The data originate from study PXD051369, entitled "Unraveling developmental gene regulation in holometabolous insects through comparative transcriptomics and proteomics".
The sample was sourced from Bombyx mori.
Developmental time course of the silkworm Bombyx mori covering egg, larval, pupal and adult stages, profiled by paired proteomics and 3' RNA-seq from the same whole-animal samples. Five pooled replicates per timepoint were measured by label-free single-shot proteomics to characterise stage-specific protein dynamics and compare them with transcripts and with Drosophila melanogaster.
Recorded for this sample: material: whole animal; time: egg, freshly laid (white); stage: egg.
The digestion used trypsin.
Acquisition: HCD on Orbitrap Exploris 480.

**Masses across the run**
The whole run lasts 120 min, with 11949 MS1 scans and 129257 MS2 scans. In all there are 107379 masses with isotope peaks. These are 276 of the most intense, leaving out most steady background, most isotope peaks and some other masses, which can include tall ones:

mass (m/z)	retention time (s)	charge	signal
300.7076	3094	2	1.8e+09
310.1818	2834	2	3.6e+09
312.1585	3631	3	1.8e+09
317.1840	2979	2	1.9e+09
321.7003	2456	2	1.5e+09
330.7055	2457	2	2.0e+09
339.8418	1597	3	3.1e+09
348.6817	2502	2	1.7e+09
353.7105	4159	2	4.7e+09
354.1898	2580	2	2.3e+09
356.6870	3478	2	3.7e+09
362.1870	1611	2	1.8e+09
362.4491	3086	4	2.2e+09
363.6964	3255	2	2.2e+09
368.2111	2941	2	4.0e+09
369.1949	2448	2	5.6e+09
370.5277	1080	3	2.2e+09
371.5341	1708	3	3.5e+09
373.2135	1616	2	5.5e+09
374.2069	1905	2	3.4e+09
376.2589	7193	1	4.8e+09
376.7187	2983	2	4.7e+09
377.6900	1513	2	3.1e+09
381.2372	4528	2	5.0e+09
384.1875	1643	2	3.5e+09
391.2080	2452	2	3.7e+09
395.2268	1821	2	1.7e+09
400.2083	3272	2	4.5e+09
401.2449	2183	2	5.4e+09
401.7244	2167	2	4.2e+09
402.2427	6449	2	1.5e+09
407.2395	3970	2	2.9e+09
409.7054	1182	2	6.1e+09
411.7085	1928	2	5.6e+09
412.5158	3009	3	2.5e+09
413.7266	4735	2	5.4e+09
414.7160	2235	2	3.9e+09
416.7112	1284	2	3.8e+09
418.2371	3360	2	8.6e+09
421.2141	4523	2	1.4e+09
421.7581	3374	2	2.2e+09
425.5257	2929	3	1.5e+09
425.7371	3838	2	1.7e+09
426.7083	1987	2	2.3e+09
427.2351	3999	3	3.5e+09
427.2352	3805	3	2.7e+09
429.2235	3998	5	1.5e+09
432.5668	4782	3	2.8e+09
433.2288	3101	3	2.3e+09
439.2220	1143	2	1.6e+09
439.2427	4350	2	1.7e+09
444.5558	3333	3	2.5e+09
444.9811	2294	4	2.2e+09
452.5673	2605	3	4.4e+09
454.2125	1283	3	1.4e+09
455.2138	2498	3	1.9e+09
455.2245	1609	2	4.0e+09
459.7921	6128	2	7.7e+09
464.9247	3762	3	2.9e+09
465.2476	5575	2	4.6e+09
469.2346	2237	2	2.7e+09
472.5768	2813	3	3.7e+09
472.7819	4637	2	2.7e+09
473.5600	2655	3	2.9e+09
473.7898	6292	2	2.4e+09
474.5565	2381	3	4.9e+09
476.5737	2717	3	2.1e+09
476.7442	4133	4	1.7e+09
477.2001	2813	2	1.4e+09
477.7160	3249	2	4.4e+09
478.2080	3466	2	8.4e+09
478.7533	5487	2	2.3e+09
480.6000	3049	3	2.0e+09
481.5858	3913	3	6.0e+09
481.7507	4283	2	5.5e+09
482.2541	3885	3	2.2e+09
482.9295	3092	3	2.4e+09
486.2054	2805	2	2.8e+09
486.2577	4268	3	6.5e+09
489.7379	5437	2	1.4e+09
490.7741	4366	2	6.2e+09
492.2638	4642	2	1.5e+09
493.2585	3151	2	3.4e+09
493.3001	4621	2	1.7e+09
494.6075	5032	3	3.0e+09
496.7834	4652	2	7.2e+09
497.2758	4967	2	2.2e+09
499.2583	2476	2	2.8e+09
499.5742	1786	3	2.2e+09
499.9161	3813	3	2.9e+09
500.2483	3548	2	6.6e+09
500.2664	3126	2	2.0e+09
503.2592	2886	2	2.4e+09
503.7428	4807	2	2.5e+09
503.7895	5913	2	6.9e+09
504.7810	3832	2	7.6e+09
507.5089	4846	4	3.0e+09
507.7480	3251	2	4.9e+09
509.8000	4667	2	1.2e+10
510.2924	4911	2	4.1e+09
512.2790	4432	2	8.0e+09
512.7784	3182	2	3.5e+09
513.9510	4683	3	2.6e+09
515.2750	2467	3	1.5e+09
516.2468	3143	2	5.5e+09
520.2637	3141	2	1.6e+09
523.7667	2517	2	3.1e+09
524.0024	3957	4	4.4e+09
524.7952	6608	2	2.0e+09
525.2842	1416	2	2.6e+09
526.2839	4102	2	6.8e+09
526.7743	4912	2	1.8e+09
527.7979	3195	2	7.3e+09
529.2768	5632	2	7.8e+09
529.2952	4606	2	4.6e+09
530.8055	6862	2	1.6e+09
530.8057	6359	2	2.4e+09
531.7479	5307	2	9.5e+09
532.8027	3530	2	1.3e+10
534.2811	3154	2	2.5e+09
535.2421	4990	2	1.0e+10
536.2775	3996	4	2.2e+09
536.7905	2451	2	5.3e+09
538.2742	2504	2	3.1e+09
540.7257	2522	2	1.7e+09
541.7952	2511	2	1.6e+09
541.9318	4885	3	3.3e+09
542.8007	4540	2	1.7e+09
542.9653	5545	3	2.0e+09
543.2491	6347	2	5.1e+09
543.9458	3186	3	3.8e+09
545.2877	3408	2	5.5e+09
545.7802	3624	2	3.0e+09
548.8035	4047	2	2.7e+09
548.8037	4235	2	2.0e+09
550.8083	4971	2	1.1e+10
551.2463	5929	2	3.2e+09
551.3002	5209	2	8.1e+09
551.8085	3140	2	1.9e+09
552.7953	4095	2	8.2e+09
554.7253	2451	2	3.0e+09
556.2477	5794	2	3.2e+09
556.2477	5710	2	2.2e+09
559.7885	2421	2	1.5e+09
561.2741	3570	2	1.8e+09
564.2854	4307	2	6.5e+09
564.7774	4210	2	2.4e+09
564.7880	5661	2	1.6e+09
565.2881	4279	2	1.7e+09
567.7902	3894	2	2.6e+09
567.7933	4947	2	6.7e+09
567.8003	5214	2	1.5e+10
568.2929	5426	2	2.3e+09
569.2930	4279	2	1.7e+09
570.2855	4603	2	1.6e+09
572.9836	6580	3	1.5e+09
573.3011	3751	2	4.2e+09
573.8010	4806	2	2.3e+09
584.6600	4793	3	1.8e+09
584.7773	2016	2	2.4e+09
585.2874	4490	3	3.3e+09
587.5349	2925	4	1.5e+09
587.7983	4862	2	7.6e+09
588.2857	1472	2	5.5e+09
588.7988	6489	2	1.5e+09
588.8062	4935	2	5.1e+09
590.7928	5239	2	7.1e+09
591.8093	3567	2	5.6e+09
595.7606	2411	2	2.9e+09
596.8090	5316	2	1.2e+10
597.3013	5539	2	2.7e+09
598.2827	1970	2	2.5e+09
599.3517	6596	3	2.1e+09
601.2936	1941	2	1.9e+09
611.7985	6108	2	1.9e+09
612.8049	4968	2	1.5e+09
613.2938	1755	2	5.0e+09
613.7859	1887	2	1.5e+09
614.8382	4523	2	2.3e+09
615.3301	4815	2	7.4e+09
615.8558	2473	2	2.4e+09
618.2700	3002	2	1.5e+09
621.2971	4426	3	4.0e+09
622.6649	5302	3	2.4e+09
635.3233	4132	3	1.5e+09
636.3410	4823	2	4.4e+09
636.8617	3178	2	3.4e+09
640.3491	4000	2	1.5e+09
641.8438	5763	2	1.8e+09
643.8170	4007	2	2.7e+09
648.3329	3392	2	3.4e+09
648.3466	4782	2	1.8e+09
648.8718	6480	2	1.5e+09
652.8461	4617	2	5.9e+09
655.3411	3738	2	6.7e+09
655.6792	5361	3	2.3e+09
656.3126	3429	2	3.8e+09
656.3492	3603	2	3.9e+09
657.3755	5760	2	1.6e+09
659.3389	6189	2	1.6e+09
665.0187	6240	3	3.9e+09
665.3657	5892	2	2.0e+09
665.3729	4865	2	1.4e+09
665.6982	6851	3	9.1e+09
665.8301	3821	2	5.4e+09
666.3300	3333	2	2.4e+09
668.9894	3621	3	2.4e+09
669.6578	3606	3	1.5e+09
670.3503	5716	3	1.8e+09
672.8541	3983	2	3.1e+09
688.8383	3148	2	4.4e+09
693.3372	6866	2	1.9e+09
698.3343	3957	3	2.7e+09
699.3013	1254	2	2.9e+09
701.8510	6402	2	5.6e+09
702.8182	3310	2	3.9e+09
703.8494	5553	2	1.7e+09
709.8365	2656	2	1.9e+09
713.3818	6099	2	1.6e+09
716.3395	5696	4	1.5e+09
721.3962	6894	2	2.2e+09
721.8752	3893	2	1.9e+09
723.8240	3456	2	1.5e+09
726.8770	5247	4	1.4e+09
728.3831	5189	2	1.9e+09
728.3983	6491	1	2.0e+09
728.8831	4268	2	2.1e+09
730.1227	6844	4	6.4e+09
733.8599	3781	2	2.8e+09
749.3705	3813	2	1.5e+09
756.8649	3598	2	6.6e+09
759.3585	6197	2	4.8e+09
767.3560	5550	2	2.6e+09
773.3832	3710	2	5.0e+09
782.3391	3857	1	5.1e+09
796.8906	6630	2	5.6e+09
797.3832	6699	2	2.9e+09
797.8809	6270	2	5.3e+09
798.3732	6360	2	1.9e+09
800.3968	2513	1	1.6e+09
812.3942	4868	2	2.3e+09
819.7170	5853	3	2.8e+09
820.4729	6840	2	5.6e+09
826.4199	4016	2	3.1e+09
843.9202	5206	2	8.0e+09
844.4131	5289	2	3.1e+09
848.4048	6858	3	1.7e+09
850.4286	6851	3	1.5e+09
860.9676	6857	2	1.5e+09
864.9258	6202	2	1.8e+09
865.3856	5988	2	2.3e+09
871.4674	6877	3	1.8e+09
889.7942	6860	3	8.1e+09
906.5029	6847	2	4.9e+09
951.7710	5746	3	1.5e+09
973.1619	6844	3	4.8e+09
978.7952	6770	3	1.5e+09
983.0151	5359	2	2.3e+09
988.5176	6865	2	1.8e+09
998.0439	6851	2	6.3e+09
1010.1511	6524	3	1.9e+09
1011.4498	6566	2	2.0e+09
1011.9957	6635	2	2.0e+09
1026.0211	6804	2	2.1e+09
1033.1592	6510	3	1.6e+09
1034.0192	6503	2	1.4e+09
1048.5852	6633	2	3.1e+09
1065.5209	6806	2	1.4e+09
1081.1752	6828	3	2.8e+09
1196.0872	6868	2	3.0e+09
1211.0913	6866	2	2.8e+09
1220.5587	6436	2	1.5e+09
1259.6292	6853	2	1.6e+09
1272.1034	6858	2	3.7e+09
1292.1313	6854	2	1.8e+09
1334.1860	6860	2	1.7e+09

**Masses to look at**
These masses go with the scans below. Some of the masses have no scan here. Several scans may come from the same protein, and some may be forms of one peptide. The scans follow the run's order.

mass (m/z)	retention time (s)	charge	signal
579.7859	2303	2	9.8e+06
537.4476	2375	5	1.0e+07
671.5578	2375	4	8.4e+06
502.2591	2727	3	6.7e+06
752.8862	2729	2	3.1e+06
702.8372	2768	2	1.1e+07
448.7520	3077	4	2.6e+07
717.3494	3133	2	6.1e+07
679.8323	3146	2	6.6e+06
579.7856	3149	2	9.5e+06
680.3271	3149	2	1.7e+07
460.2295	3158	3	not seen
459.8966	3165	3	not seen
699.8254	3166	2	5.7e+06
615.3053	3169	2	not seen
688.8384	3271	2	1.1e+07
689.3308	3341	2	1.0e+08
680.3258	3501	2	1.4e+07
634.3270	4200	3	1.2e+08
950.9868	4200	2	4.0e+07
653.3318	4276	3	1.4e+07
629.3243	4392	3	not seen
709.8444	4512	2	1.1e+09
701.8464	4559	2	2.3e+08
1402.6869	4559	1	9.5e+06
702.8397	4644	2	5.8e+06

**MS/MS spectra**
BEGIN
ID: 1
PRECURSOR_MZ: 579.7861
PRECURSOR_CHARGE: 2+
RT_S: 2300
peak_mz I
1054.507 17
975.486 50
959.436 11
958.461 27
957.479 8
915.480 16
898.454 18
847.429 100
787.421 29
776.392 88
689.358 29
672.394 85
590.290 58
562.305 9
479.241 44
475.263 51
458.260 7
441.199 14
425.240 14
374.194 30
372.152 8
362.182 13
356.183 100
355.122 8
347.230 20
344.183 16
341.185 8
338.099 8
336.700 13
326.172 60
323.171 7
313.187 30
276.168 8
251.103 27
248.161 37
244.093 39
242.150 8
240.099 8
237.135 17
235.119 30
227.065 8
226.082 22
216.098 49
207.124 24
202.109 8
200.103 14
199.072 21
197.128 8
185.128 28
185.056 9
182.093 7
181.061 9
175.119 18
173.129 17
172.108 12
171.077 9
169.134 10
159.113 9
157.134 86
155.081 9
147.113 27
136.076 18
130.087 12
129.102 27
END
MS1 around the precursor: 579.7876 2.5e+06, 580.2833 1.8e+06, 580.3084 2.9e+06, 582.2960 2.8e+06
Annotation: y6 at 672.394; internal PVE at 326.172; a2 at 216.098; b2 at 244.093; y2 at 248.161; y7 at 787.421; y1-H2O at 129.102; y1 at 147.113; b2-H2O at 226.082; y3 at 347.230; y8-NH3 at 898.454; y8 at 915.480; internal PVEV at 425.240; internal DPVE at 441.199; y6²⁺ at 336.700; y1-NH3 at 130.087; b3 at 372.152; b2-NH3 at 227.065; b3-NH3 at 355.122; y4-H2O at 458.260
Candidate: NEQDPVEVTK
Probability: 99%

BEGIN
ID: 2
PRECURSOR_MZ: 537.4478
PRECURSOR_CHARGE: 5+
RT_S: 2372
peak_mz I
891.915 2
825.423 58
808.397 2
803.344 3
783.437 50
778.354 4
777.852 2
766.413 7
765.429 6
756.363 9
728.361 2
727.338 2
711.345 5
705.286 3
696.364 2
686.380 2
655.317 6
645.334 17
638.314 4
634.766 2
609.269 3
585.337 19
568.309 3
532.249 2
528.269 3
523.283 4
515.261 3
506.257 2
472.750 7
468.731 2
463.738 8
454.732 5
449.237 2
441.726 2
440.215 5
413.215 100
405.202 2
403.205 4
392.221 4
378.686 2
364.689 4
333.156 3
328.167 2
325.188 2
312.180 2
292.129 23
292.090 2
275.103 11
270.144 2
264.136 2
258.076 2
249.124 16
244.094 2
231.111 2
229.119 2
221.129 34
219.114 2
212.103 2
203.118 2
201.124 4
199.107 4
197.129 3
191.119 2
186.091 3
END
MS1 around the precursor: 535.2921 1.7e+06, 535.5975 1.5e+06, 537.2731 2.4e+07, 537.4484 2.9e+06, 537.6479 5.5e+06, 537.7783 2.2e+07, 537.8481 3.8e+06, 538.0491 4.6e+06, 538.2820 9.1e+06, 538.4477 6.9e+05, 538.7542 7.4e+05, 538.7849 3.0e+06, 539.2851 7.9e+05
Annotation: y12²⁺+i at 778.354; y6 at 803.344; b6 at 705.286; b3 at 333.156; y4 at 609.269; y12²⁺ at 777.852; y10²⁺ at 634.766; y3 at 449.237; a2 at 191.119; y11²⁺ at 727.338; b2 at 219.114; y2 at 312.180; y14²⁺ at 891.915
Candidate: FANEQDPVEVTK[Carbamidomethyl]STNYGHC[Carbamidomethyl]HHR
Probability: 35%
Runners-up: none of these (65%)

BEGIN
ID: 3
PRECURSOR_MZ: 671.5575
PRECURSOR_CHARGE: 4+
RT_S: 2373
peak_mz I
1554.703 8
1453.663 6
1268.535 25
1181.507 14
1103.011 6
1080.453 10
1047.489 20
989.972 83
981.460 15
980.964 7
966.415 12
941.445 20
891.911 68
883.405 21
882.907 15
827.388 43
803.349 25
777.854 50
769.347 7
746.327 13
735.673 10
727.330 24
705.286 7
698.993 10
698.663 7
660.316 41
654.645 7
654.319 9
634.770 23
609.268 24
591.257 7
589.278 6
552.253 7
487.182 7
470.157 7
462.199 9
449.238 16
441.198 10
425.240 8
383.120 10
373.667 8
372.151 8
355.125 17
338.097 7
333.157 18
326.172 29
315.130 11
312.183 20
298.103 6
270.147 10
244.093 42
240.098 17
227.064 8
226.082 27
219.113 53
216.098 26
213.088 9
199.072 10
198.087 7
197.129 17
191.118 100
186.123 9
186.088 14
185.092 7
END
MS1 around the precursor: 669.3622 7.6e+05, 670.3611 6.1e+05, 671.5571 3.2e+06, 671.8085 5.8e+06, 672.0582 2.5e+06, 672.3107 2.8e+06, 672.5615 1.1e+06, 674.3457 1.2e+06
Annotation: a2 at 191.118; y16²⁺ at 989.972; y14²⁺ at 891.911; b2 at 219.113; y12²⁺ at 777.854; y13²⁺ at 827.388; internal NE at 244.093; y16³⁺ at 660.316; internal PVE at 326.172; internal NE-H2O at 226.082; internal TN at 216.098; y6 at 803.349; y10 at 1268.535; y4 at 609.268; y11²⁺ at 727.330; y10²⁺ at 634.770; b8-H2O at 883.405; y15²⁺ at 941.445; y17²⁺ at 1047.489; b3 at 333.157; internal PV at 197.129; y3 at 449.238; y16-NH3²⁺ at 981.460; y14-H2O²⁺ at 882.907; internal AN at 186.088; y9 at 1181.507; y5 at 746.327; y7 at 966.415; internal ANE at 315.130; y17³⁺+i at 698.993; internal DPVE at 441.198; y8 at 1080.453; b4 at 462.199; internal DP at 213.088; internal PVEV at 425.240; y5²⁺ at 373.667; internal NEQ at 372.151; y12 at 1554.703; y16-H2O²⁺ at 980.964; y12-NH3²⁺ at 769.347; internal TN-H2O at 198.087; internal NEQD at 487.182; y9²⁺ at 591.257; y17³⁺ at 698.663; b6 at 705.286; internal DP-CO at 185.092; y11 at 1453.663
Candidate: FANEQDPVEVTK[Carbamidomethyl]STNYGHC[Carbamidomethyl]HHR
Probability: 90%

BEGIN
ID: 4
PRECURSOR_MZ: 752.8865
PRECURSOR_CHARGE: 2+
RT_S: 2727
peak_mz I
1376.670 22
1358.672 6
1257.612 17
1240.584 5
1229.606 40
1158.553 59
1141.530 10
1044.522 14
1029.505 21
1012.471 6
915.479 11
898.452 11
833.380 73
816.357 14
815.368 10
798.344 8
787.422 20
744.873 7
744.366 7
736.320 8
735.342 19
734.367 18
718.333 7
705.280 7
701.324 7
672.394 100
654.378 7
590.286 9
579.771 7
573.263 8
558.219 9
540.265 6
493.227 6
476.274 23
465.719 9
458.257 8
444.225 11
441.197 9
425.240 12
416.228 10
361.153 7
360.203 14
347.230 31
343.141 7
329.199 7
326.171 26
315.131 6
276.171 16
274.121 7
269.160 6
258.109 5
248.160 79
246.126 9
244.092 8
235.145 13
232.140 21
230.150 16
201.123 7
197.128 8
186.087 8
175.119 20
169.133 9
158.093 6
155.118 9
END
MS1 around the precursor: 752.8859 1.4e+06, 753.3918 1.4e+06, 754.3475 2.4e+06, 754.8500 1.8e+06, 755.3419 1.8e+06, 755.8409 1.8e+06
Relative to scan 1, this peptide measures about 346.20 Da heavier. Recurring here: scan 1's y2, y3, y6, y7 and y8. Moved by the same mass: that scan's b2 to 590.286 (b5 here).
Annotation: y6 at 672.394; y2 at 248.160; b7 at 833.380; b10 at 1158.553; y11 at 1229.606; y3 at 347.230; internal PVE at 326.171; y4 at 476.274; y12 at 1376.670; b9 at 1029.505; y7 at 787.422; b11 at 1257.612; b2 at 276.171; y2-H2O at 230.150; y9 at 1044.522; b7-NH3 at 816.357; internal PVEV at 425.240; y8 at 915.479; b4-NH3 at 444.225; y8-NH3 at 898.452; b10-NH3 at 1141.530; b7-H2O at 815.368; internal DPVE at 441.197; b8²⁺ at 465.719; internal PV-CO at 169.133; b5 at 590.286; internal NE at 244.092; y4-H2O at 458.257; internal PV at 197.128; b5-NH3 at 573.263; internal AN at 186.087; p-NH3²⁺+i at 744.873; b3-H2O at 329.199; y6-H2O at 654.378; internal VT at 201.123; p-NH3²⁺ at 744.366; b10²⁺ at 579.771; b6-NH3 at 701.324; internal ANE at 315.131; internal AN-CO at 158.093; b12 at 1358.672; b9-NH3 at 1012.471; b11-NH3 at 1240.584; internal EQ at 258.109
Candidate: KFANEQDPVEVTK
Probability: 99%

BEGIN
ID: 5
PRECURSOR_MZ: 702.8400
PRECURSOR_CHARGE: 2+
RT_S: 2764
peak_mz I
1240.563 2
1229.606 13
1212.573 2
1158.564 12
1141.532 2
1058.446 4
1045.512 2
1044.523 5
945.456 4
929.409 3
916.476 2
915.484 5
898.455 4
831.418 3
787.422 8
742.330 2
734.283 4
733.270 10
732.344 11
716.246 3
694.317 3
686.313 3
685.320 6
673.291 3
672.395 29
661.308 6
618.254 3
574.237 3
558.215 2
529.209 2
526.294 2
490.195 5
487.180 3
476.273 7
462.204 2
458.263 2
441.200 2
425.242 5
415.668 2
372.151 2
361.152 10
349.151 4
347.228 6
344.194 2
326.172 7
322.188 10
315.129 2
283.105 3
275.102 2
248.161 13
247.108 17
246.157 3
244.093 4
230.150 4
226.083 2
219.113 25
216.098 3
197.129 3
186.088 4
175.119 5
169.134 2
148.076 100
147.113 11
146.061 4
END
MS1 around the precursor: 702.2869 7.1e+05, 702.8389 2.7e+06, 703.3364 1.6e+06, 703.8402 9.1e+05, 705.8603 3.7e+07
Compared with scan 4, this peptide measures about 100.09 Da lighter. Shared peaks include scan 4's y2, y3, y4, y6, y7, y8, y9 and y11. Moved by the same mass: that scan's b5 to 490.195 (b4 here), b9 to 929.409 (b8 here), b10 to 1058.446 (b9 here).
Annotation: a1 at 148.076; y6 at 672.395; a2 at 219.113; b2 at 247.108; y11 at 1229.606; y2 at 248.161; y10 at 1158.564; y1 at 147.113; b3 at 361.152; y7 at 787.422; y4 at 476.273; internal PVE at 326.172; y3 at 347.228; internal PVEV at 425.242; b4 at 490.195; y8 at 915.484; y9 at 1044.523; internal AN at 186.088; internal NE at 244.093; b9 at 1058.446; y8-NH3 at 898.455; y2-H2O at 230.150; b5 at 618.254; internal NEQD at 487.180; b8 at 929.409; p-NH3²⁺ at 694.317; internal NE-CO at 216.098; internal PV at 197.129; internal DPVE at 441.200; internal PV-CO at 169.134; y10-NH3 at 1141.532; internal NE-H2O at 226.083; y4-H2O at 458.263; internal NEQ at 372.151; internal ANE at 315.129; y11-NH3 at 1212.573
Candidate: [Formyl]-FANEQDPVEVTK
Probability: 85%
Runners-up: none of these (15%)

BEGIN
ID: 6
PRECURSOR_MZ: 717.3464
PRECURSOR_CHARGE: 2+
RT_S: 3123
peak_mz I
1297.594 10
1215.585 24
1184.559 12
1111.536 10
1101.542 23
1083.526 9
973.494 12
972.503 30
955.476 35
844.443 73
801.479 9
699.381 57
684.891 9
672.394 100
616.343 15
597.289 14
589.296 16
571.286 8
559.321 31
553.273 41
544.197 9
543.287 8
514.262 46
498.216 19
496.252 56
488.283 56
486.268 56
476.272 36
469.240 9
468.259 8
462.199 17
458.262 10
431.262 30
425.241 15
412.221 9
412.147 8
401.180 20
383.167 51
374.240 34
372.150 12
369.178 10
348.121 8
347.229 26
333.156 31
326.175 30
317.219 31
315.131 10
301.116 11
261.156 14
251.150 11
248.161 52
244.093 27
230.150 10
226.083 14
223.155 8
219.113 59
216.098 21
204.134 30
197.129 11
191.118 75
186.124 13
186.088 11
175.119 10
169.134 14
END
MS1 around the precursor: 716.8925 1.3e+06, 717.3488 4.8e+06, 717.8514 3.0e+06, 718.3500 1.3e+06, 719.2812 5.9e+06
Relative to scan 5, this peptide measures about 29.01 Da heavier. Shared peaks include that scan's y2, y3, y4 and y6.
Annotation: y6 at 672.394; a2 at 191.118; y7 at 844.443; b2 at 219.113; y2 at 248.161; y4 at 476.272; y8-NH3 at 955.476; b3 at 333.156; y8 at 972.503; y3 at 347.229; y10 at 1215.585; y9 at 1101.542; internal D[Carbamidomethyl]PVE at 498.216; b4 at 462.199; internal PVEV at 425.241; internal NEQ at 372.150; y2-H2O at 230.150; internal ANE at 315.131; internal D[Carbamidomethyl]PV at 369.178; y4-H2O at 458.262; y9-H2O at 1083.526; internal NEQD[Carbamidomethyl] at 544.197
Candidate: FANEQD[Carbamidomethyl]PVEVTK
Probability: 90%

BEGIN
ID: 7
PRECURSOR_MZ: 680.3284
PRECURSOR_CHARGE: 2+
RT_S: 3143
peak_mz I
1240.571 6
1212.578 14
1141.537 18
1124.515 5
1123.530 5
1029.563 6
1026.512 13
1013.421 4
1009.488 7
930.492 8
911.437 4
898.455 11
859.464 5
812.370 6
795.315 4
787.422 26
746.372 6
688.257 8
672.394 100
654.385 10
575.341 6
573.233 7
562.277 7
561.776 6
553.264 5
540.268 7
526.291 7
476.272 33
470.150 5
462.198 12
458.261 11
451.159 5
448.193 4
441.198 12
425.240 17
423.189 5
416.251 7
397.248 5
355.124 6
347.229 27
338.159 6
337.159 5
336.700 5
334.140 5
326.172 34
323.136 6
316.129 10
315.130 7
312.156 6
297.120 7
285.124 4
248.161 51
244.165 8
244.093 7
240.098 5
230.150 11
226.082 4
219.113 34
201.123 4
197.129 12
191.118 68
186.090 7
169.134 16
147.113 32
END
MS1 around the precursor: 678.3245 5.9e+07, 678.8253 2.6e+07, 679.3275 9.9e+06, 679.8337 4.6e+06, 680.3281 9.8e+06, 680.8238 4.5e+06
Against scan 6, the neutral mass is about 74.04 Da lighter. The peaks in common include scan 6's b2, b4, y2, y3, y4 and y6. Moved by the same mass: that scan's y8 to 898.455, y10 to 1141.537.
Annotation: y6 at 672.394; a2 at 191.118; y2 at 248.161; b2 at 219.113; internal PVE at 326.172; y4 at 476.272; y1 at 147.113; y3 at 347.229; y7 at 787.422; y10 at 1141.537; internal PVEV at 425.240; internal PV-CO at 169.134; y11 at 1212.578; b4 at 462.198; internal DPVE at 441.198; internal PV at 197.129; y8 at 898.455; y4-H2O at 458.261; y2-H2O at 230.150; y6-H2O at 654.385; b3-NH3 at 316.129; b6 at 688.257; internal AN at 186.090; internal NE at 244.093; internal ANE at 315.130; y9-H2O at 1009.488; b5 at 573.233; internal PVEVT at 526.291; internal ANE-H2O at 297.120; internal NEQ[Ammonia-loss] at 355.124; internal DPV at 312.156; y5 at 575.341; y10-NH3 at 1124.515; internal NEQ[Ammonia-loss]D at 470.150; y10-H2O at 1123.530; y6²⁺ at 336.700; internal Q[Ammonia-loss]DPV at 423.189; internal VT at 201.123; b9 at 1013.421; internal NE-H2O at 226.082
Candidate: FANEQ[Ammonia-loss]DPVEVTK
Probability: 50%
Runners-up: FAN[Ammonia-loss]EQDPVEVTK (25%); none of these (25%)
Too few site-determining ions to place the modification firmly.

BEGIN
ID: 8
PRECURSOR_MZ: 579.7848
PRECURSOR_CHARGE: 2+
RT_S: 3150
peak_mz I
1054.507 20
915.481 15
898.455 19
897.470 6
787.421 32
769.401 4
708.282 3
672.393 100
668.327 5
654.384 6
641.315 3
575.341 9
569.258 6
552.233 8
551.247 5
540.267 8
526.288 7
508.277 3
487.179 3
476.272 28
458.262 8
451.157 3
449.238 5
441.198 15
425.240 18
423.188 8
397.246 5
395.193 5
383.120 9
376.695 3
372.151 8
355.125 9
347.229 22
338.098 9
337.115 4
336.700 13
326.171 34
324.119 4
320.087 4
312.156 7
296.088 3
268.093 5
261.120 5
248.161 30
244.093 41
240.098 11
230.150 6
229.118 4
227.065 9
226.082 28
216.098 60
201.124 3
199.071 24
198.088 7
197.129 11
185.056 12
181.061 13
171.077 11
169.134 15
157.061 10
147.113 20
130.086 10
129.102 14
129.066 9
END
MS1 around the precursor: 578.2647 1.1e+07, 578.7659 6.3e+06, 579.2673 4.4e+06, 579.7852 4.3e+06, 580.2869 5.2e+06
The same precursor as scan 1, but 14 min later. The peaks in common include that scan's b3, y1, y2, y3, y6, y6²⁺, y7 and y8.
Annotation: y6 at 672.393; a2 at 216.098; b2 at 244.093; internal PVE at 326.171; y7 at 787.421; y2 at 248.161; b2-H2O at 226.082; y4 at 476.272; y3 at 347.229; y1 at 147.113; y8-NH3 at 898.455; internal PVEV at 425.240; y8 at 915.481; internal DPVE at 441.198; internal PV-CO at 169.134; y1-H2O at 129.102; y6²⁺ at 336.700; internal PV at 197.129; y1-NH3 at 130.086; b3-NH3 at 355.125; b2-NH3 at 227.065; y5 at 575.341; y4-H2O at 458.262; b3 at 372.151; internal DPV at 312.156; internal PVEVT at 526.288; y2-H2O at 230.150; y6-H2O at 654.384; y8-H2O at 897.470; y8-H2O²⁺ at 449.238; internal VE at 229.118; internal VT at 201.124; b4 at 487.179
Candidate: NEQDPVEVTK
Probability: 99%

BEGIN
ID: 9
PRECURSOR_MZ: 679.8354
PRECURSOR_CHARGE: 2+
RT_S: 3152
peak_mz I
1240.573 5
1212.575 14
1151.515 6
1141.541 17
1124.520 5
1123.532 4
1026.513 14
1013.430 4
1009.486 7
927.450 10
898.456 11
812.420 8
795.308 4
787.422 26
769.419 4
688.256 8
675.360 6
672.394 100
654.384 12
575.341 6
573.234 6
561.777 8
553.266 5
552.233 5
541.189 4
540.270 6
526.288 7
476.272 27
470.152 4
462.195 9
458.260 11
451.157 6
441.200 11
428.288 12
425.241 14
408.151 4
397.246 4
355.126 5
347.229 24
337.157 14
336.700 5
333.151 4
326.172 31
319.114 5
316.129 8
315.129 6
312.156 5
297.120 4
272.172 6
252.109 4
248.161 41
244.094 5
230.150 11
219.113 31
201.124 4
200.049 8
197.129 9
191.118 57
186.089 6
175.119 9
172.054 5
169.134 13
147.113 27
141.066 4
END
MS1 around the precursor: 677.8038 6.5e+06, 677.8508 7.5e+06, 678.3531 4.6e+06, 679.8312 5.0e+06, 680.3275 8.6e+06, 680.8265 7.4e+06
Relative to scan 6, this peptide measures about 75.02 Da lighter. Recurring here: that scan's b2, y2, y3, y4 and y6. Moved by the same mass: scan 6's y9 to 1026.513.
Annotation: y6 at 672.394; a2 at 191.118; y2 at 248.161; b2 at 219.113; internal PVE at 326.172; y1 at 147.113; y4 at 476.272; y7 at 787.422; y3 at 347.229; y9 at 1026.513; internal PVEV at 425.241; internal PV-CO at 169.134; y6-H2O at 654.384; y8-NH3 at 898.456; internal DPVE at 441.200; y2-H2O at 230.150; y4-H2O at 458.260; internal PV at 197.129; y10-H2O²⁺ at 561.777; b3-NH3 at 316.129; internal PVEVT at 526.288; y9-NH3 at 1009.486; internal AN at 186.089; y5 at 575.341; internal E[Dehydrated]QD at 355.126; internal QD at 244.094; y6²⁺ at 336.700; internal DPV at 312.156; internal ANE[Dehydrated] at 297.120; y10-NH3 at 1123.532; internal VT at 201.124
Candidate: FANE[Dehydrated]QDPVEVTK
Probability: 80%
Runners-up: FANEQD[Dehydrated]PVEVTK (10%)
Too few site-determining ions to place the modification firmly.

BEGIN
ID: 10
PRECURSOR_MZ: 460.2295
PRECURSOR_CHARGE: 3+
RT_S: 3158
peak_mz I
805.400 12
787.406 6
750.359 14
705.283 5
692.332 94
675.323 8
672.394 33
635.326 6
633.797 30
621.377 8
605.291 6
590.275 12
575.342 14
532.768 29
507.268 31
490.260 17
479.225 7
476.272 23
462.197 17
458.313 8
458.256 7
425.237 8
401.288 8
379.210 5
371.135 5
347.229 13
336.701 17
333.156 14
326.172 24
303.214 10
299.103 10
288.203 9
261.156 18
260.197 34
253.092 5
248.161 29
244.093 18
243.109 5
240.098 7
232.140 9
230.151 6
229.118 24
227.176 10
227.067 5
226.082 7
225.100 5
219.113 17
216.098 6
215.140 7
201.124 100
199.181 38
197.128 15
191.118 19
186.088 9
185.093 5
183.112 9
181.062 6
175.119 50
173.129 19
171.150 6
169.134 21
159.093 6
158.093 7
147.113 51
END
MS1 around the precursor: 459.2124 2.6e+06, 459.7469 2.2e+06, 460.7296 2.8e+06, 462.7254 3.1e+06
Annotation: y1 at 147.113; y6 at 672.394; y2 at 248.161; internal PVE at 326.172; y4 at 476.272; a2 at 191.118; y6²⁺ at 336.701; b4 at 462.197; b2 at 219.113; b3 at 333.156; y5 at 575.342; y3 at 347.229; internal PVEV at 425.237; y2-H2O at 230.151; b6 at 705.283
Candidate: FANEQDPVEVTK picked at isotope +2
Probability: 99%

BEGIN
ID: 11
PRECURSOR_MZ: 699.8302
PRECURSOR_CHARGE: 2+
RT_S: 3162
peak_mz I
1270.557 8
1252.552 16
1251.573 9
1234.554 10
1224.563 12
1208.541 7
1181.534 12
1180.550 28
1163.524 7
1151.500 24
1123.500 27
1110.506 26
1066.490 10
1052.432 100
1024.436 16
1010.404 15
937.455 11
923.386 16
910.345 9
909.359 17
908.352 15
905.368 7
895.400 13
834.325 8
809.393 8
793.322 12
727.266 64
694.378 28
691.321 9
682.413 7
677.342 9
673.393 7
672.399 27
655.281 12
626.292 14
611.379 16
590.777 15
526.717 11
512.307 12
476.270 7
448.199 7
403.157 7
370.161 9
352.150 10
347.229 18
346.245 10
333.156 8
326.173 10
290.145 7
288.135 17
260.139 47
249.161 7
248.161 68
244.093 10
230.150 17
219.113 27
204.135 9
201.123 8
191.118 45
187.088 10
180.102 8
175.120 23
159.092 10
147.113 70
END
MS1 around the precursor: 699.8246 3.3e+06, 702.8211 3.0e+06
Compared with scan 6, the neutral mass is about 35.03 Da lighter. Recurring here: that scan's b2, b3, y2, y3, y4 and y6. Shifted by that mass: that scan's y7 to 809.393, y8 to 937.455, y9 to 1066.490, y10 to 1180.550.
Annotation: b9 at 1052.432; y1 at 147.113; y2 at 248.161; b6 at 727.266; a2 at 191.118; y10 at 1180.550; y6 at 672.399; a10 at 1123.500; b2 at 219.113; b10 at 1151.500; y3 at 347.229; y2-H2O at 230.150; a9 at 1024.436; b8 at 923.386; b11 at 1252.552; y10²⁺ at 590.777; y11²⁺ at 626.292; y8 at 937.455; y9 at 1066.490; internal PVE at 326.173; internal NE at 244.093; y11 at 1251.573; p-NH3²⁺ at 691.321; y7 at 809.393; internal VT at 201.123; b3 at 333.156; y10-NH3 at 1163.524; y4 at 476.270; b8-H2O at 905.368
Candidate: FANEQDPVEVTK with a sodium ion in place of a proton (+21.982 Da) (unlocalised)
Probability: 90%

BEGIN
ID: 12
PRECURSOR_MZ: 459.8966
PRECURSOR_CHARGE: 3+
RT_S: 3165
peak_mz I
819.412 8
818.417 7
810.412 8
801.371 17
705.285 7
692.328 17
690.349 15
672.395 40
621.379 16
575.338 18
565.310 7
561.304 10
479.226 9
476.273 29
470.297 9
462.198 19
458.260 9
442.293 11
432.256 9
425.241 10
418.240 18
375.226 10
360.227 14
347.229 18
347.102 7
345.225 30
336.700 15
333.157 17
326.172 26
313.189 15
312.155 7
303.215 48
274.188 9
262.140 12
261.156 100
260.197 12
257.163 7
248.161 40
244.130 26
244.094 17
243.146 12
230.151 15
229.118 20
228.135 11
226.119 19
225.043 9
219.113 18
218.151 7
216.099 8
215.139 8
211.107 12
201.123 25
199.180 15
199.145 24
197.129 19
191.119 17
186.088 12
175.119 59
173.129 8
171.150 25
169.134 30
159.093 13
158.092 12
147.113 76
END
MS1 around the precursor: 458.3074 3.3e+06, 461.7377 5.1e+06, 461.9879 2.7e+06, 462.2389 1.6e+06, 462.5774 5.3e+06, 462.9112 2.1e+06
Annotation: y1 at 147.113; y6 at 672.395; y2 at 248.161; y4 at 476.273; internal PVE at 326.172; b4 at 462.198; y5 at 575.338; b2 at 219.113; y3 at 347.229; a2 at 191.119; b3 at 333.157; y2-H2O at 230.151; y6²⁺ at 336.700; internal PVEV at 425.241; y4-H2O at 458.260; b6 at 705.285; internal DPV at 312.155
Candidate: FANEQDPVEVTK picked at isotope +1
Probability: 99%

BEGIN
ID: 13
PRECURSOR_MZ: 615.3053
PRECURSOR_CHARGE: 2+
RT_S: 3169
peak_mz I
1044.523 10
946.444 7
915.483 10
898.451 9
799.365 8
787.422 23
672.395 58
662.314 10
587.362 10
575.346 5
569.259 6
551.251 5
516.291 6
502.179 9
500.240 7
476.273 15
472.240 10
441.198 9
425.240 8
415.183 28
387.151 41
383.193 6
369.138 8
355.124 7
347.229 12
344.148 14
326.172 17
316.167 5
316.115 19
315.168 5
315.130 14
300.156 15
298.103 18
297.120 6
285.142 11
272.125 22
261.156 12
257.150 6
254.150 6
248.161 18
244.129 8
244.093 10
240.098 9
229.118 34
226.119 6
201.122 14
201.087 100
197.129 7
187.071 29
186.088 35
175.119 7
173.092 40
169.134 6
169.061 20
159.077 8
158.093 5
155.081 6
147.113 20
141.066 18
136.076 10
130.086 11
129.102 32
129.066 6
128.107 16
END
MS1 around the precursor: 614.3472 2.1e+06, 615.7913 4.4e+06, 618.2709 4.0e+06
Against scan 1, this peptide measures about 71.04 Da heavier. Recurring here: scan 1's y1, y2, y3, y6, y7 and y8. Moved by the same mass: scan 1's b2 to 315.130 (b3 here).
Annotation: y6 at 672.395; b2 at 186.088; y1-H2O at 129.102; y7 at 787.422; y1 at 147.113; b2-NH3 at 169.061; b3-NH3 at 298.103; y2 at 248.161; internal PVE at 326.172; y4 at 476.273; b3 at 315.130; y3 at 347.229; y1-NH3 at 130.086; y9 at 1044.523; y8 at 915.483; internal DPVE at 441.198; y8-NH3 at 898.451; internal PVEV at 425.240; b3-H2O at 297.120; a2 at 158.093; y5 at 575.346
Candidate: ANEQDPVEVTK
Probability: 99%

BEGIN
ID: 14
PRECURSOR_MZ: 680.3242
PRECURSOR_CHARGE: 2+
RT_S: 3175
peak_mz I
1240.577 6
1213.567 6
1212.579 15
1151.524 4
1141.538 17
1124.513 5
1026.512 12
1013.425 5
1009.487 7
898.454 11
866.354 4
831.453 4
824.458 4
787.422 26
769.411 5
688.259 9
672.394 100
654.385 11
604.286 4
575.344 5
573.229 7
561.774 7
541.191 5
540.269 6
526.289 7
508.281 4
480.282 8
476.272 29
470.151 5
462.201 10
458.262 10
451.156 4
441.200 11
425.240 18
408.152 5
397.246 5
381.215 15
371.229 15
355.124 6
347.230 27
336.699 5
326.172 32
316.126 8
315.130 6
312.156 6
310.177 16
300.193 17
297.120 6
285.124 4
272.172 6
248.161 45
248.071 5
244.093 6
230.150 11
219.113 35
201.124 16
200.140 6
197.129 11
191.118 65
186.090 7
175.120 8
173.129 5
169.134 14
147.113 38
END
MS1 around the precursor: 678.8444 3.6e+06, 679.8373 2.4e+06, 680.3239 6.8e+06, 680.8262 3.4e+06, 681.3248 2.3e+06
Against scan 6, the neutral mass is about 74.04 Da lighter. Recurring here: scan 6's b2, b4, y2, y3, y4 and y6. Shifted by that mass: scan 6's y8 to 898.454, y10 to 1141.538.
Annotation: y6 at 672.394; a2 at 191.118; y2 at 248.161; y1 at 147.113; b2 at 219.113; internal PVE at 326.172; y4 at 476.272; y3 at 347.230; y7 at 787.422; internal PVEV at 425.240; y10 at 1141.538; internal VT at 201.124; y11 at 1212.579; internal PV-CO at 169.134; y8 at 898.454; y6-H2O at 654.385; y2-H2O at 230.150; internal DPVE at 441.200; internal PV at 197.129; y4-H2O at 458.262; b4 at 462.201; b6 at 688.259; b3-NH3 at 316.126; internal PVEVT at 526.289; y9-H2O at 1009.487; b5 at 573.229; internal DPV at 312.156; internal ANE at 315.130; internal NEQ[Ammonia-loss] at 355.124; internal NE at 244.093; internal ANE-H2O at 297.120; internal VT-CO at 173.129; y5 at 575.344; y6²⁺ at 336.699; internal NEQ[Ammonia-loss]D at 470.151; y10-NH3 at 1124.513; y7-H2O at 769.411; b9 at 1013.425
Candidate: FANEQ[Ammonia-loss]DPVEVTK
Probability: 55%
Runners-up: FAN[Ammonia-loss]EQDPVEVTK (20%); none of these (25%)
Too few site-determining ions to place the modification firmly.

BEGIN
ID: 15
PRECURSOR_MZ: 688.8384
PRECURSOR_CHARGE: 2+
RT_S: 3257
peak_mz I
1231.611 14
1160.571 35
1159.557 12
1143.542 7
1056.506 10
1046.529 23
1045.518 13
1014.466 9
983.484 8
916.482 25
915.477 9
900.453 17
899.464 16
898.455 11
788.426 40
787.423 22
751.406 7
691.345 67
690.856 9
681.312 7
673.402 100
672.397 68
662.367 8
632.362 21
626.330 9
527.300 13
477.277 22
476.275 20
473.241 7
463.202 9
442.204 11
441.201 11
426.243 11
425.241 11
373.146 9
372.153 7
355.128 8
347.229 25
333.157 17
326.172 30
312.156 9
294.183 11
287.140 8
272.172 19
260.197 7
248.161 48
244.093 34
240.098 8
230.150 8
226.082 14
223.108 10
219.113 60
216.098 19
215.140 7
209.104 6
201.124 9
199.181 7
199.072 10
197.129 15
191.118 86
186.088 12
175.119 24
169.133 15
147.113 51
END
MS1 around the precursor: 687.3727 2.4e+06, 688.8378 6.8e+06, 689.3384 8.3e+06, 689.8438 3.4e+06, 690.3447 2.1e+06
Against scan 6, the neutral mass is about 57.02 Da lighter. The peaks in common include scan 6's b2, b3, y2, y3, y4 and y6. Moved by the same mass: scan 6's y7 to 787.423, y8 to 915.477.
Annotation: a2 at 191.118; y6 at 672.397; b2 at 219.113; y1 at 147.113; y2 at 248.161; internal PVE at 326.172; y3 at 347.229; y7 at 787.423; y4 at 476.275; b3 at 333.157; y8-NH3 at 898.455; internal PVEV at 425.241; internal DPVE at 441.201; y8 at 915.477; internal DPV at 312.156; y2-H2O at 230.150; internal NEQ at 372.153
Candidate: FANEQDPVEVTK
Probability: 99%

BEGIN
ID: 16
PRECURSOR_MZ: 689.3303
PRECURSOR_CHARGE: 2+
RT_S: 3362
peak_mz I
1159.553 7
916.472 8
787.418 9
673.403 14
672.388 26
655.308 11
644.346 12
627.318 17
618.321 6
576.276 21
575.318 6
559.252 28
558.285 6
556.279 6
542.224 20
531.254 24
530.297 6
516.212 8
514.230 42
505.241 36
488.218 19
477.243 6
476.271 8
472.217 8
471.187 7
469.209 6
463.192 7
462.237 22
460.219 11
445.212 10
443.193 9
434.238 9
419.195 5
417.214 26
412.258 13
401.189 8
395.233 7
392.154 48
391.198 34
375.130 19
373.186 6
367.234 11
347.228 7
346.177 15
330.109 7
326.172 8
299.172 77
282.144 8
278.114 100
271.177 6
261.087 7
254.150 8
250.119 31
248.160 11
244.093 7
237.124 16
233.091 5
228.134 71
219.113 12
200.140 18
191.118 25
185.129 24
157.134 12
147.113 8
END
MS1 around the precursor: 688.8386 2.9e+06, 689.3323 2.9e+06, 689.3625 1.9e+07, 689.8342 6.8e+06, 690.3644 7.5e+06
Compared with scan 15, this peptide measures about 0.98 Da heavier. Recurring here: that scan's b2, y1, y2, y3, y4, y6 and y7.
Annotation: y6 at 672.388; a2 at 191.118; b2 at 219.113; y2 at 248.160; y7 at 787.418; y1 at 147.113; y4 at 476.271; y3 at 347.228; y10 at 1159.553
Candidate: FANEQ[Deamidated]DPVEVTK
Probability: 50%
Runners-up: FAN[Deamidated]EQDPVEVTK (40%)
Too few site-determining ions to place the modification firmly.

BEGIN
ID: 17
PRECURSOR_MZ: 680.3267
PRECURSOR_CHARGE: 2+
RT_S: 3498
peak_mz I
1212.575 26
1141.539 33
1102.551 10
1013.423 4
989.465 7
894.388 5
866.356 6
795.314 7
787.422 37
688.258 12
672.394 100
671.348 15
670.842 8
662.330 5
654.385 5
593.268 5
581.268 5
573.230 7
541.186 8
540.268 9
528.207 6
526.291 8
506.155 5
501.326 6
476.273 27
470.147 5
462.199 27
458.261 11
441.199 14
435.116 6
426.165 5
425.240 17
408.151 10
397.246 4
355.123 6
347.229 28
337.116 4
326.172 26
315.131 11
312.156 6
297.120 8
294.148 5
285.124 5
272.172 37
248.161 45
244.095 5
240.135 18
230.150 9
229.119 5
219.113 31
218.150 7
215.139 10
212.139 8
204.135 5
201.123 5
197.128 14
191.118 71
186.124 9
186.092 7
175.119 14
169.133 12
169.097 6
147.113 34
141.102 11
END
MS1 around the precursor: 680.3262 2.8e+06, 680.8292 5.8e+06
Against scan 15, the neutral mass is about 17.02 Da lighter. The peaks in common include scan 15's b2, y1, y2, y3, y4, y6 and y7.
Annotation: y6 at 672.394; a2 at 191.118; y2 at 248.161; y7 at 787.422; y1 at 147.113; y10 at 1141.539; b2 at 219.113; y3 at 347.229; b4 at 462.199; y4 at 476.273; y11 at 1212.575; internal PVE at 326.172; internal PVEV at 425.240; internal DPVE at 441.199; internal PV at 197.128; internal PV-CO at 169.133; b6 at 688.258; y4-H2O at 458.261; internal ANE at 315.131; y2-H2O at 230.150; internal PVEVT at 526.291; internal ANE-H2O at 297.120; b5 at 573.230; internal DPV at 312.156; internal NEQ[Ammonia-loss] at 355.123; y6-H2O at 654.385; internal VT at 201.123; internal ANEQ[Ammonia-loss] at 426.165; internal VE at 229.119; internal NE at 244.095; internal NEQ[Ammonia-loss]-H2O at 337.116; b9 at 1013.423
Candidate: FANEQ[Ammonia-loss]DPVEVTK
Probability: 80%
Runners-up: FAN[Ammonia-loss]EQDPVEVTK (10%)
Too few site-determining ions to place the modification firmly.

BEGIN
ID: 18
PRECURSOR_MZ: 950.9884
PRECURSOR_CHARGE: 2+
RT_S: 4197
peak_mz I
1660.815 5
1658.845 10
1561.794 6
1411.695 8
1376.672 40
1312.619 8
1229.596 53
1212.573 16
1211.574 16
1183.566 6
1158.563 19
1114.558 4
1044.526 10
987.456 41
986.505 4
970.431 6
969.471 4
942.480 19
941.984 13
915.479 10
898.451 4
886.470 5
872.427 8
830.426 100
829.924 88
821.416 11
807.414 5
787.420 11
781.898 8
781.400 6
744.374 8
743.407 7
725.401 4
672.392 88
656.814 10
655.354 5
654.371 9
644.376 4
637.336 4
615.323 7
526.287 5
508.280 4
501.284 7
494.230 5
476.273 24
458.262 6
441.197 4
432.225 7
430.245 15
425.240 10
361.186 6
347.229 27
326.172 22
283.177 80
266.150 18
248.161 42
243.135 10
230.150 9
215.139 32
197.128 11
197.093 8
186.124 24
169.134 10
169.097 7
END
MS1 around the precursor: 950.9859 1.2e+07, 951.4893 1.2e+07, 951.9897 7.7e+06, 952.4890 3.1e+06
Against scan 4, the neutral mass is about 396.20 Da heavier. Recurring here: that scan's y2, y3, y4, y6, y7, y8, y9 and y12. Shifted by that mass: scan 4's b5 to 986.505 (b8 here), b7 to 1229.596 (b10 here).
Annotation: y14²⁺+i at 830.426; y6 at 672.392; y14²⁺ at 829.924; internal PK[Carbamidomethyl] at 283.177; b10 at 1229.596; y2 at 248.161; y12 at 1376.672; a2 at 215.139; y3 at 347.229; y4 at 476.273; internal PVE at 326.172; y10 at 1158.563; p-NH3²⁺ at 942.480; b10-H2O+i at 1212.573; b10-H2O at 1211.574; internal PK[Carbamidomethyl]F at 430.245; p-H2O²⁺ at 941.984; y14-NH3²⁺ at 821.416; y7 at 787.420; internal PV at 197.128; b2 at 243.135; y14 at 1658.845; internal PVEV at 425.240; y9 at 1044.526; internal PV-CO at 169.134; y8 at 915.479; b5-H2O at 654.371; y2-H2O at 230.150; internal PK[Carbamidomethyl]FANE at 744.374; y13²⁺+i at 781.898; internal PK[Carbamidomethyl]FA at 501.284; b6 at 743.407; internal PK[Carbamidomethyl]FAN at 615.323; y13 at 1561.794; y13²⁺ at 781.400; y4-H2O at 458.262; internal PVEVT at 526.287; b5-NH3 at 655.354; y15²⁺ at 886.470; b8-NH3 at 969.471; b6-H2O at 725.401; b9 at 1114.558; b8 at 986.505; y8-NH3 at 898.451; internal DPVE at 441.197; b4-NH3 at 508.280
Candidate: ELPK[Carbamidomethyl]FANEQDPVEVTK
Probability: 90%

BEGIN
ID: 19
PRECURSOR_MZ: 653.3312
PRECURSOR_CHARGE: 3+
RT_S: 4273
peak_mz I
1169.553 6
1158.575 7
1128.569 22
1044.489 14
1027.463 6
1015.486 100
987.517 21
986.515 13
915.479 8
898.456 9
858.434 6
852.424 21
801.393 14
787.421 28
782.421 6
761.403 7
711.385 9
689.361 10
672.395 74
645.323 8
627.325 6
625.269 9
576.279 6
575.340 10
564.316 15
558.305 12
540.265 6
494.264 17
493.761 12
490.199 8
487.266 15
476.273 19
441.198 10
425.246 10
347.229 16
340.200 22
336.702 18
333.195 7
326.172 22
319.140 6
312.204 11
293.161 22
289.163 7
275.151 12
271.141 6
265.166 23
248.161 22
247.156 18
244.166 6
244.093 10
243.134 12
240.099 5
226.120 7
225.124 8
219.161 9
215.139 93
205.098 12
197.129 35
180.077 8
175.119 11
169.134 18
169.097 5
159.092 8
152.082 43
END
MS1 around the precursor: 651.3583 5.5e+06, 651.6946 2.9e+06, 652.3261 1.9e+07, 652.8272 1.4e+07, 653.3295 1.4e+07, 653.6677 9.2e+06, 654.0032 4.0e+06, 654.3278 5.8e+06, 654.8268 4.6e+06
Against scan 18, the neutral mass is about 57.01 Da heavier. Recurring here: scan 18's b2, y2, y3, y4, y6, y7, y8 and y10. Shifted by that mass, divided by the ion's charge: that scan's y14²⁺ to 858.434.
Annotation: a2 at 215.139; y6 at 672.395; y7 at 787.421; y2 at 248.161; internal PVE at 326.172; y4 at 476.273; y6²⁺ at 336.702; y3 at 347.229; y13-NH3²⁺ at 801.393; b2 at 243.134; y5 at 575.340; internal DPVE at 441.198; y8-NH3 at 898.456; y8 at 915.479; b2-H2O at 225.124; y10 at 1158.575; b6-H2O at 782.421; y14²⁺ at 858.434
Candidate: ELPK[Glutaryl]FANEQDPVEVTK
Probability: 90%

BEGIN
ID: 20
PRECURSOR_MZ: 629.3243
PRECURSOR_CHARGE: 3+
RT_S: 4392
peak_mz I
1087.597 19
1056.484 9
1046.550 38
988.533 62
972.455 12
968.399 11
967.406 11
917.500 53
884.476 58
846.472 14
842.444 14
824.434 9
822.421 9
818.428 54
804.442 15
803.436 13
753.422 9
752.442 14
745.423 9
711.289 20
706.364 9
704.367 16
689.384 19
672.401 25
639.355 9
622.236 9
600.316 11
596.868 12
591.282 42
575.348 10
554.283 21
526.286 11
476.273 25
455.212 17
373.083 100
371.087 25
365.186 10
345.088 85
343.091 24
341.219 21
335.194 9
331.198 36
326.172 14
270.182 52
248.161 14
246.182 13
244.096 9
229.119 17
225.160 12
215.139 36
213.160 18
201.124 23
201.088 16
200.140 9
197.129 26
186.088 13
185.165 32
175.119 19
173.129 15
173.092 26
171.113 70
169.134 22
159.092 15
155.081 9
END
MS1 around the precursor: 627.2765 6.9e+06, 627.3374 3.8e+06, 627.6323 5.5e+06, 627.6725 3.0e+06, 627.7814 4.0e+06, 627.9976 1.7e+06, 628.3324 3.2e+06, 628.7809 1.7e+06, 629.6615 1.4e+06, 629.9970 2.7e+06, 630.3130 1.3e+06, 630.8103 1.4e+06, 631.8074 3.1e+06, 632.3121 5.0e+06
Annotation: y4 at 476.273; y6 at 672.401; b7 at 842.444; y2 at 248.161; y5 at 575.348; b5-H2O at 639.355; b7-H2O at 824.434
Candidate: [Acetyl]-ELPKFANEQDPVEVTK
Probability: 30%
Runners-up: ELPK[Acetyl]FANEQDPVEVTK (5%); none of these (65%)
Too few site-determining ions to place the modification firmly.

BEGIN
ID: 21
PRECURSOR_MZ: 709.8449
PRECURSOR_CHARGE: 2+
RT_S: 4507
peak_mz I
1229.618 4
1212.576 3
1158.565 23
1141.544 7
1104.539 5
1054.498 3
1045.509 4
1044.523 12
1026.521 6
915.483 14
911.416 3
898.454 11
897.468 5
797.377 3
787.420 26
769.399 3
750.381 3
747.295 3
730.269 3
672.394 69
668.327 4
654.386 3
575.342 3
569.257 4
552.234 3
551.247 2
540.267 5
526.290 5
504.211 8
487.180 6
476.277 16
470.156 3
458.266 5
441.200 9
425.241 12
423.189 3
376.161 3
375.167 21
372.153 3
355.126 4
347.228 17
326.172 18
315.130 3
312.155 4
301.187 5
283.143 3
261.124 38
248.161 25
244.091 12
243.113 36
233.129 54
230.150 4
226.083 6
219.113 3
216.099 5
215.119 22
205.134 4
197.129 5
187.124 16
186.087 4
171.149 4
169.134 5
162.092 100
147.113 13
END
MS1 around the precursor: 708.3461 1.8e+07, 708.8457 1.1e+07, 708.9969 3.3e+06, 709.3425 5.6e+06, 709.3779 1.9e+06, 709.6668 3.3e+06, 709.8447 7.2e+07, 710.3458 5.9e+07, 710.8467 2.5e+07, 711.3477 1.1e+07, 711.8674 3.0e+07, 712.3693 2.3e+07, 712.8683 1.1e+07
Relative to scan 6, the neutral mass is about 15.00 Da lighter. Recurring here: scan 6's y2, y3, y4 and y6.
Annotation: a1 at 162.092; y6 at 672.394; a2 at 233.129; b2 at 261.124; b2-H2O at 243.113; y7 at 787.420; y2 at 248.161; y10 at 1158.565; b3 at 375.167; internal PVE at 326.172; y3 at 347.228; y4 at 476.277; y8 at 915.483; y1 at 147.113; internal PVEV at 425.241; y9 at 1044.523; internal NE at 244.091; y8-NH3 at 898.454; internal DPVE at 441.200; b4 at 504.211; y10-NH3 at 1141.544; b4-NH3 at 487.180; internal NE-H2O at 226.083; y9-H2O at 1026.521; internal NE-CO at 216.099; internal PV-CO at 169.134; y4-H2O at 458.266; internal PVEVT at 526.290; y8-H2O at 897.468; internal PV at 197.129; y2-H2O at 230.150; internal AN at 186.087; internal DPV at 312.155; y6-H2O at 654.386; y5 at 575.342; internal NEQ at 372.153; b6-NH3 at 730.269; internal ANE at 315.130; b6 at 747.295; y11-NH3 at 1212.576
Candidate: [Acetyl]-FANEQDPVEVTK
Probability: 80%
Runners-up: none of these (20%)

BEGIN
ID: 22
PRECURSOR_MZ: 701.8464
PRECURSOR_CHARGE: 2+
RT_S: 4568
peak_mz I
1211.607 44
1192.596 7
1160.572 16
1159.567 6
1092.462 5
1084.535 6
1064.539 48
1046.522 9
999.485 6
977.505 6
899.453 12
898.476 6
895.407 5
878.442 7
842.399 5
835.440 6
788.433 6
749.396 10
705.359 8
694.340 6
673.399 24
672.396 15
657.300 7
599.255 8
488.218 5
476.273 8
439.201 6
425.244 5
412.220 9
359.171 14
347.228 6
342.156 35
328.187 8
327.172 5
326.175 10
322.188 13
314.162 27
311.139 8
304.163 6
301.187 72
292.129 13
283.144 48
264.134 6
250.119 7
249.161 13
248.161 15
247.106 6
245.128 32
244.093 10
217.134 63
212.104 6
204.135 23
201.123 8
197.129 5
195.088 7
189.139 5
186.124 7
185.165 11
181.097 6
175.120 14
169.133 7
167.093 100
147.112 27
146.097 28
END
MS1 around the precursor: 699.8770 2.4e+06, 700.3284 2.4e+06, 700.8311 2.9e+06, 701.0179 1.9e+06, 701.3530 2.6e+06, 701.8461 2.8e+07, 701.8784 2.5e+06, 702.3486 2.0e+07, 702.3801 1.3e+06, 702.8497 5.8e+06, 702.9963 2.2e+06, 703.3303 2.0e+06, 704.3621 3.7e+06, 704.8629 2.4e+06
Compared with scan 15, this peptide measures about 26.02 Da heavier. Recurring here: that scan's y1, y2, y3, y4 and y6. Moved by the same mass: scan 15's b2 to 245.128, b3 to 359.171.
Annotation: a2 at 217.134; y11-H2O at 1211.607; b2 at 245.128; a1 at 146.097; y1 at 147.112; y6 at 672.396; y2 at 248.161; b3 at 359.171; y6-NH3²⁺ at 328.187; b5-NH3 at 599.255; y4 at 476.273; y3 at 347.228; b4 at 488.218
Candidate: [Delta:H(2)C(2)]-FANEQDPVEVTK
Probability: 90%

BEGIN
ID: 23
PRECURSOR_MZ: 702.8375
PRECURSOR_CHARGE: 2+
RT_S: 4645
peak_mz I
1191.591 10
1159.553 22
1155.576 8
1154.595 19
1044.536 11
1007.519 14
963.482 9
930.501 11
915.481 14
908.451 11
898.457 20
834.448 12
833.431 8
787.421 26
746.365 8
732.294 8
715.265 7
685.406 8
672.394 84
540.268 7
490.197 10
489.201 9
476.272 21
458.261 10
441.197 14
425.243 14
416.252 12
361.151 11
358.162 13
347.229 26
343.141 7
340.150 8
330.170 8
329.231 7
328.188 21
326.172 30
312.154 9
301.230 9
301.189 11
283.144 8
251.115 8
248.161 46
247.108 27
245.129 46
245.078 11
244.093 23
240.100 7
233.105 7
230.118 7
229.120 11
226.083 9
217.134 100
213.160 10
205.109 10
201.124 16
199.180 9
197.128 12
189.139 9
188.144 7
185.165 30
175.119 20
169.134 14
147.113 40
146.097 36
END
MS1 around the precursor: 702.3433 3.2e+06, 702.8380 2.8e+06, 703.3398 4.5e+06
The same precursor as scan 5, but 31 min later. The peaks in common include scan 5's b4, y1, y2, y3, y4, y6, y7 and y8.
Annotation: y6 at 672.394; y2 at 248.161; y1 at 147.113; internal PVE at 326.172; b2 at 247.108; y7 at 787.421; y3 at 347.229; y6-NH3²⁺ at 328.188; y4 at 476.272; y8-NH3 at 898.457; y8 at 915.481; internal DPVE at 441.197; internal PVEV at 425.243; b3 at 361.151; y4-H2O at 458.261; b4 at 490.197; internal DPV at 312.154; b3-H2O at 343.141; b6-H2O at 715.265
Candidate: [Formyl]-FANEQDPVEVTK
Probability: 85%
Runners-up: none of these (15%)

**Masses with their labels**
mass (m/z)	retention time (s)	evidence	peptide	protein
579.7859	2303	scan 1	NEQDPVEVTK	VG
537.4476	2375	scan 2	FANEQDPVEVTK[Carbamidomethyl]STNYGHC[Carbamidomethyl]HHR (only a guess)	VG, if the peptide is right
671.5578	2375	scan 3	FANEQDPVEVTK[Carbamidomethyl]STNYGHC[Carbamidomethyl]HHR	VG
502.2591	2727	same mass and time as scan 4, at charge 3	KFANEQDPVEVTK	VG
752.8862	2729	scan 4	KFANEQDPVEVTK	VG
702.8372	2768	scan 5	[Formyl]-FANEQDPVEVTK	VG
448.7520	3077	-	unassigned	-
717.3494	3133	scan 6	FANEQD[Carbamidomethyl]PVEVTK	VG
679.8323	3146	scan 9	FANE[Dehydrated]QDPVEVTK (site uncertain)	VG
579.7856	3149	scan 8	NEQDPVEVTK	VG
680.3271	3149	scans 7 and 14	FANEQ[Ammonia-loss]DPVEVTK (uncertain)	VG, if the peptide is right
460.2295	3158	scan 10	FANEQDPVEVTK picked at isotope +2	VG
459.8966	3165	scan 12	FANEQDPVEVTK picked at isotope +1	VG
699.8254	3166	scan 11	FANEQDPVEVTK, carrying a sodium ion in place of a proton (+21.982 Da) at an undetermined site	VG
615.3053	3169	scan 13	ANEQDPVEVTK	VG
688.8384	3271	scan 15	FANEQDPVEVTK	VG
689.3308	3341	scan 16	FANEQ[Deamidated]DPVEVTK (site uncertain)	VG
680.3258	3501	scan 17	FANEQ[Ammonia-loss]DPVEVTK (site uncertain)	VG
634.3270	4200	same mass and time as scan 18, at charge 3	ELPK[Carbamidomethyl]FANEQDPVEVTK	VG
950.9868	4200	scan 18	ELPK[Carbamidomethyl]FANEQDPVEVTK	VG
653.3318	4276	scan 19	ELPK[Glutaryl]FANEQDPVEVTK	VG
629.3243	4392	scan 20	[Acetyl]-ELPKFANEQDPVEVTK (only a guess)	VG, if the peptide is right
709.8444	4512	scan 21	[Acetyl]-FANEQDPVEVTK (uncertain)	VG, if the peptide is right
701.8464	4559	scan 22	[Delta:H(2)C(2)]-FANEQDPVEVTK	VG
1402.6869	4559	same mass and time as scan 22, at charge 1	[Delta:H(2)C(2)]-FANEQDPVEVTK	VG
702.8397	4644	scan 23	[Formyl]-FANEQDPVEVTK	VG

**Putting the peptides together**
- Scans 1, 3, 4, 5, 6, 8, 9, 10, 11, 12, 13, 15, 16, 17, 18, 19, 22 and 23: 6 peptides of Vitellogenin (VG, Q27309). These scans cover residues 200-225 of its 1782 residues. Scans 2, 7, 14, 20 and 21 may belong here too.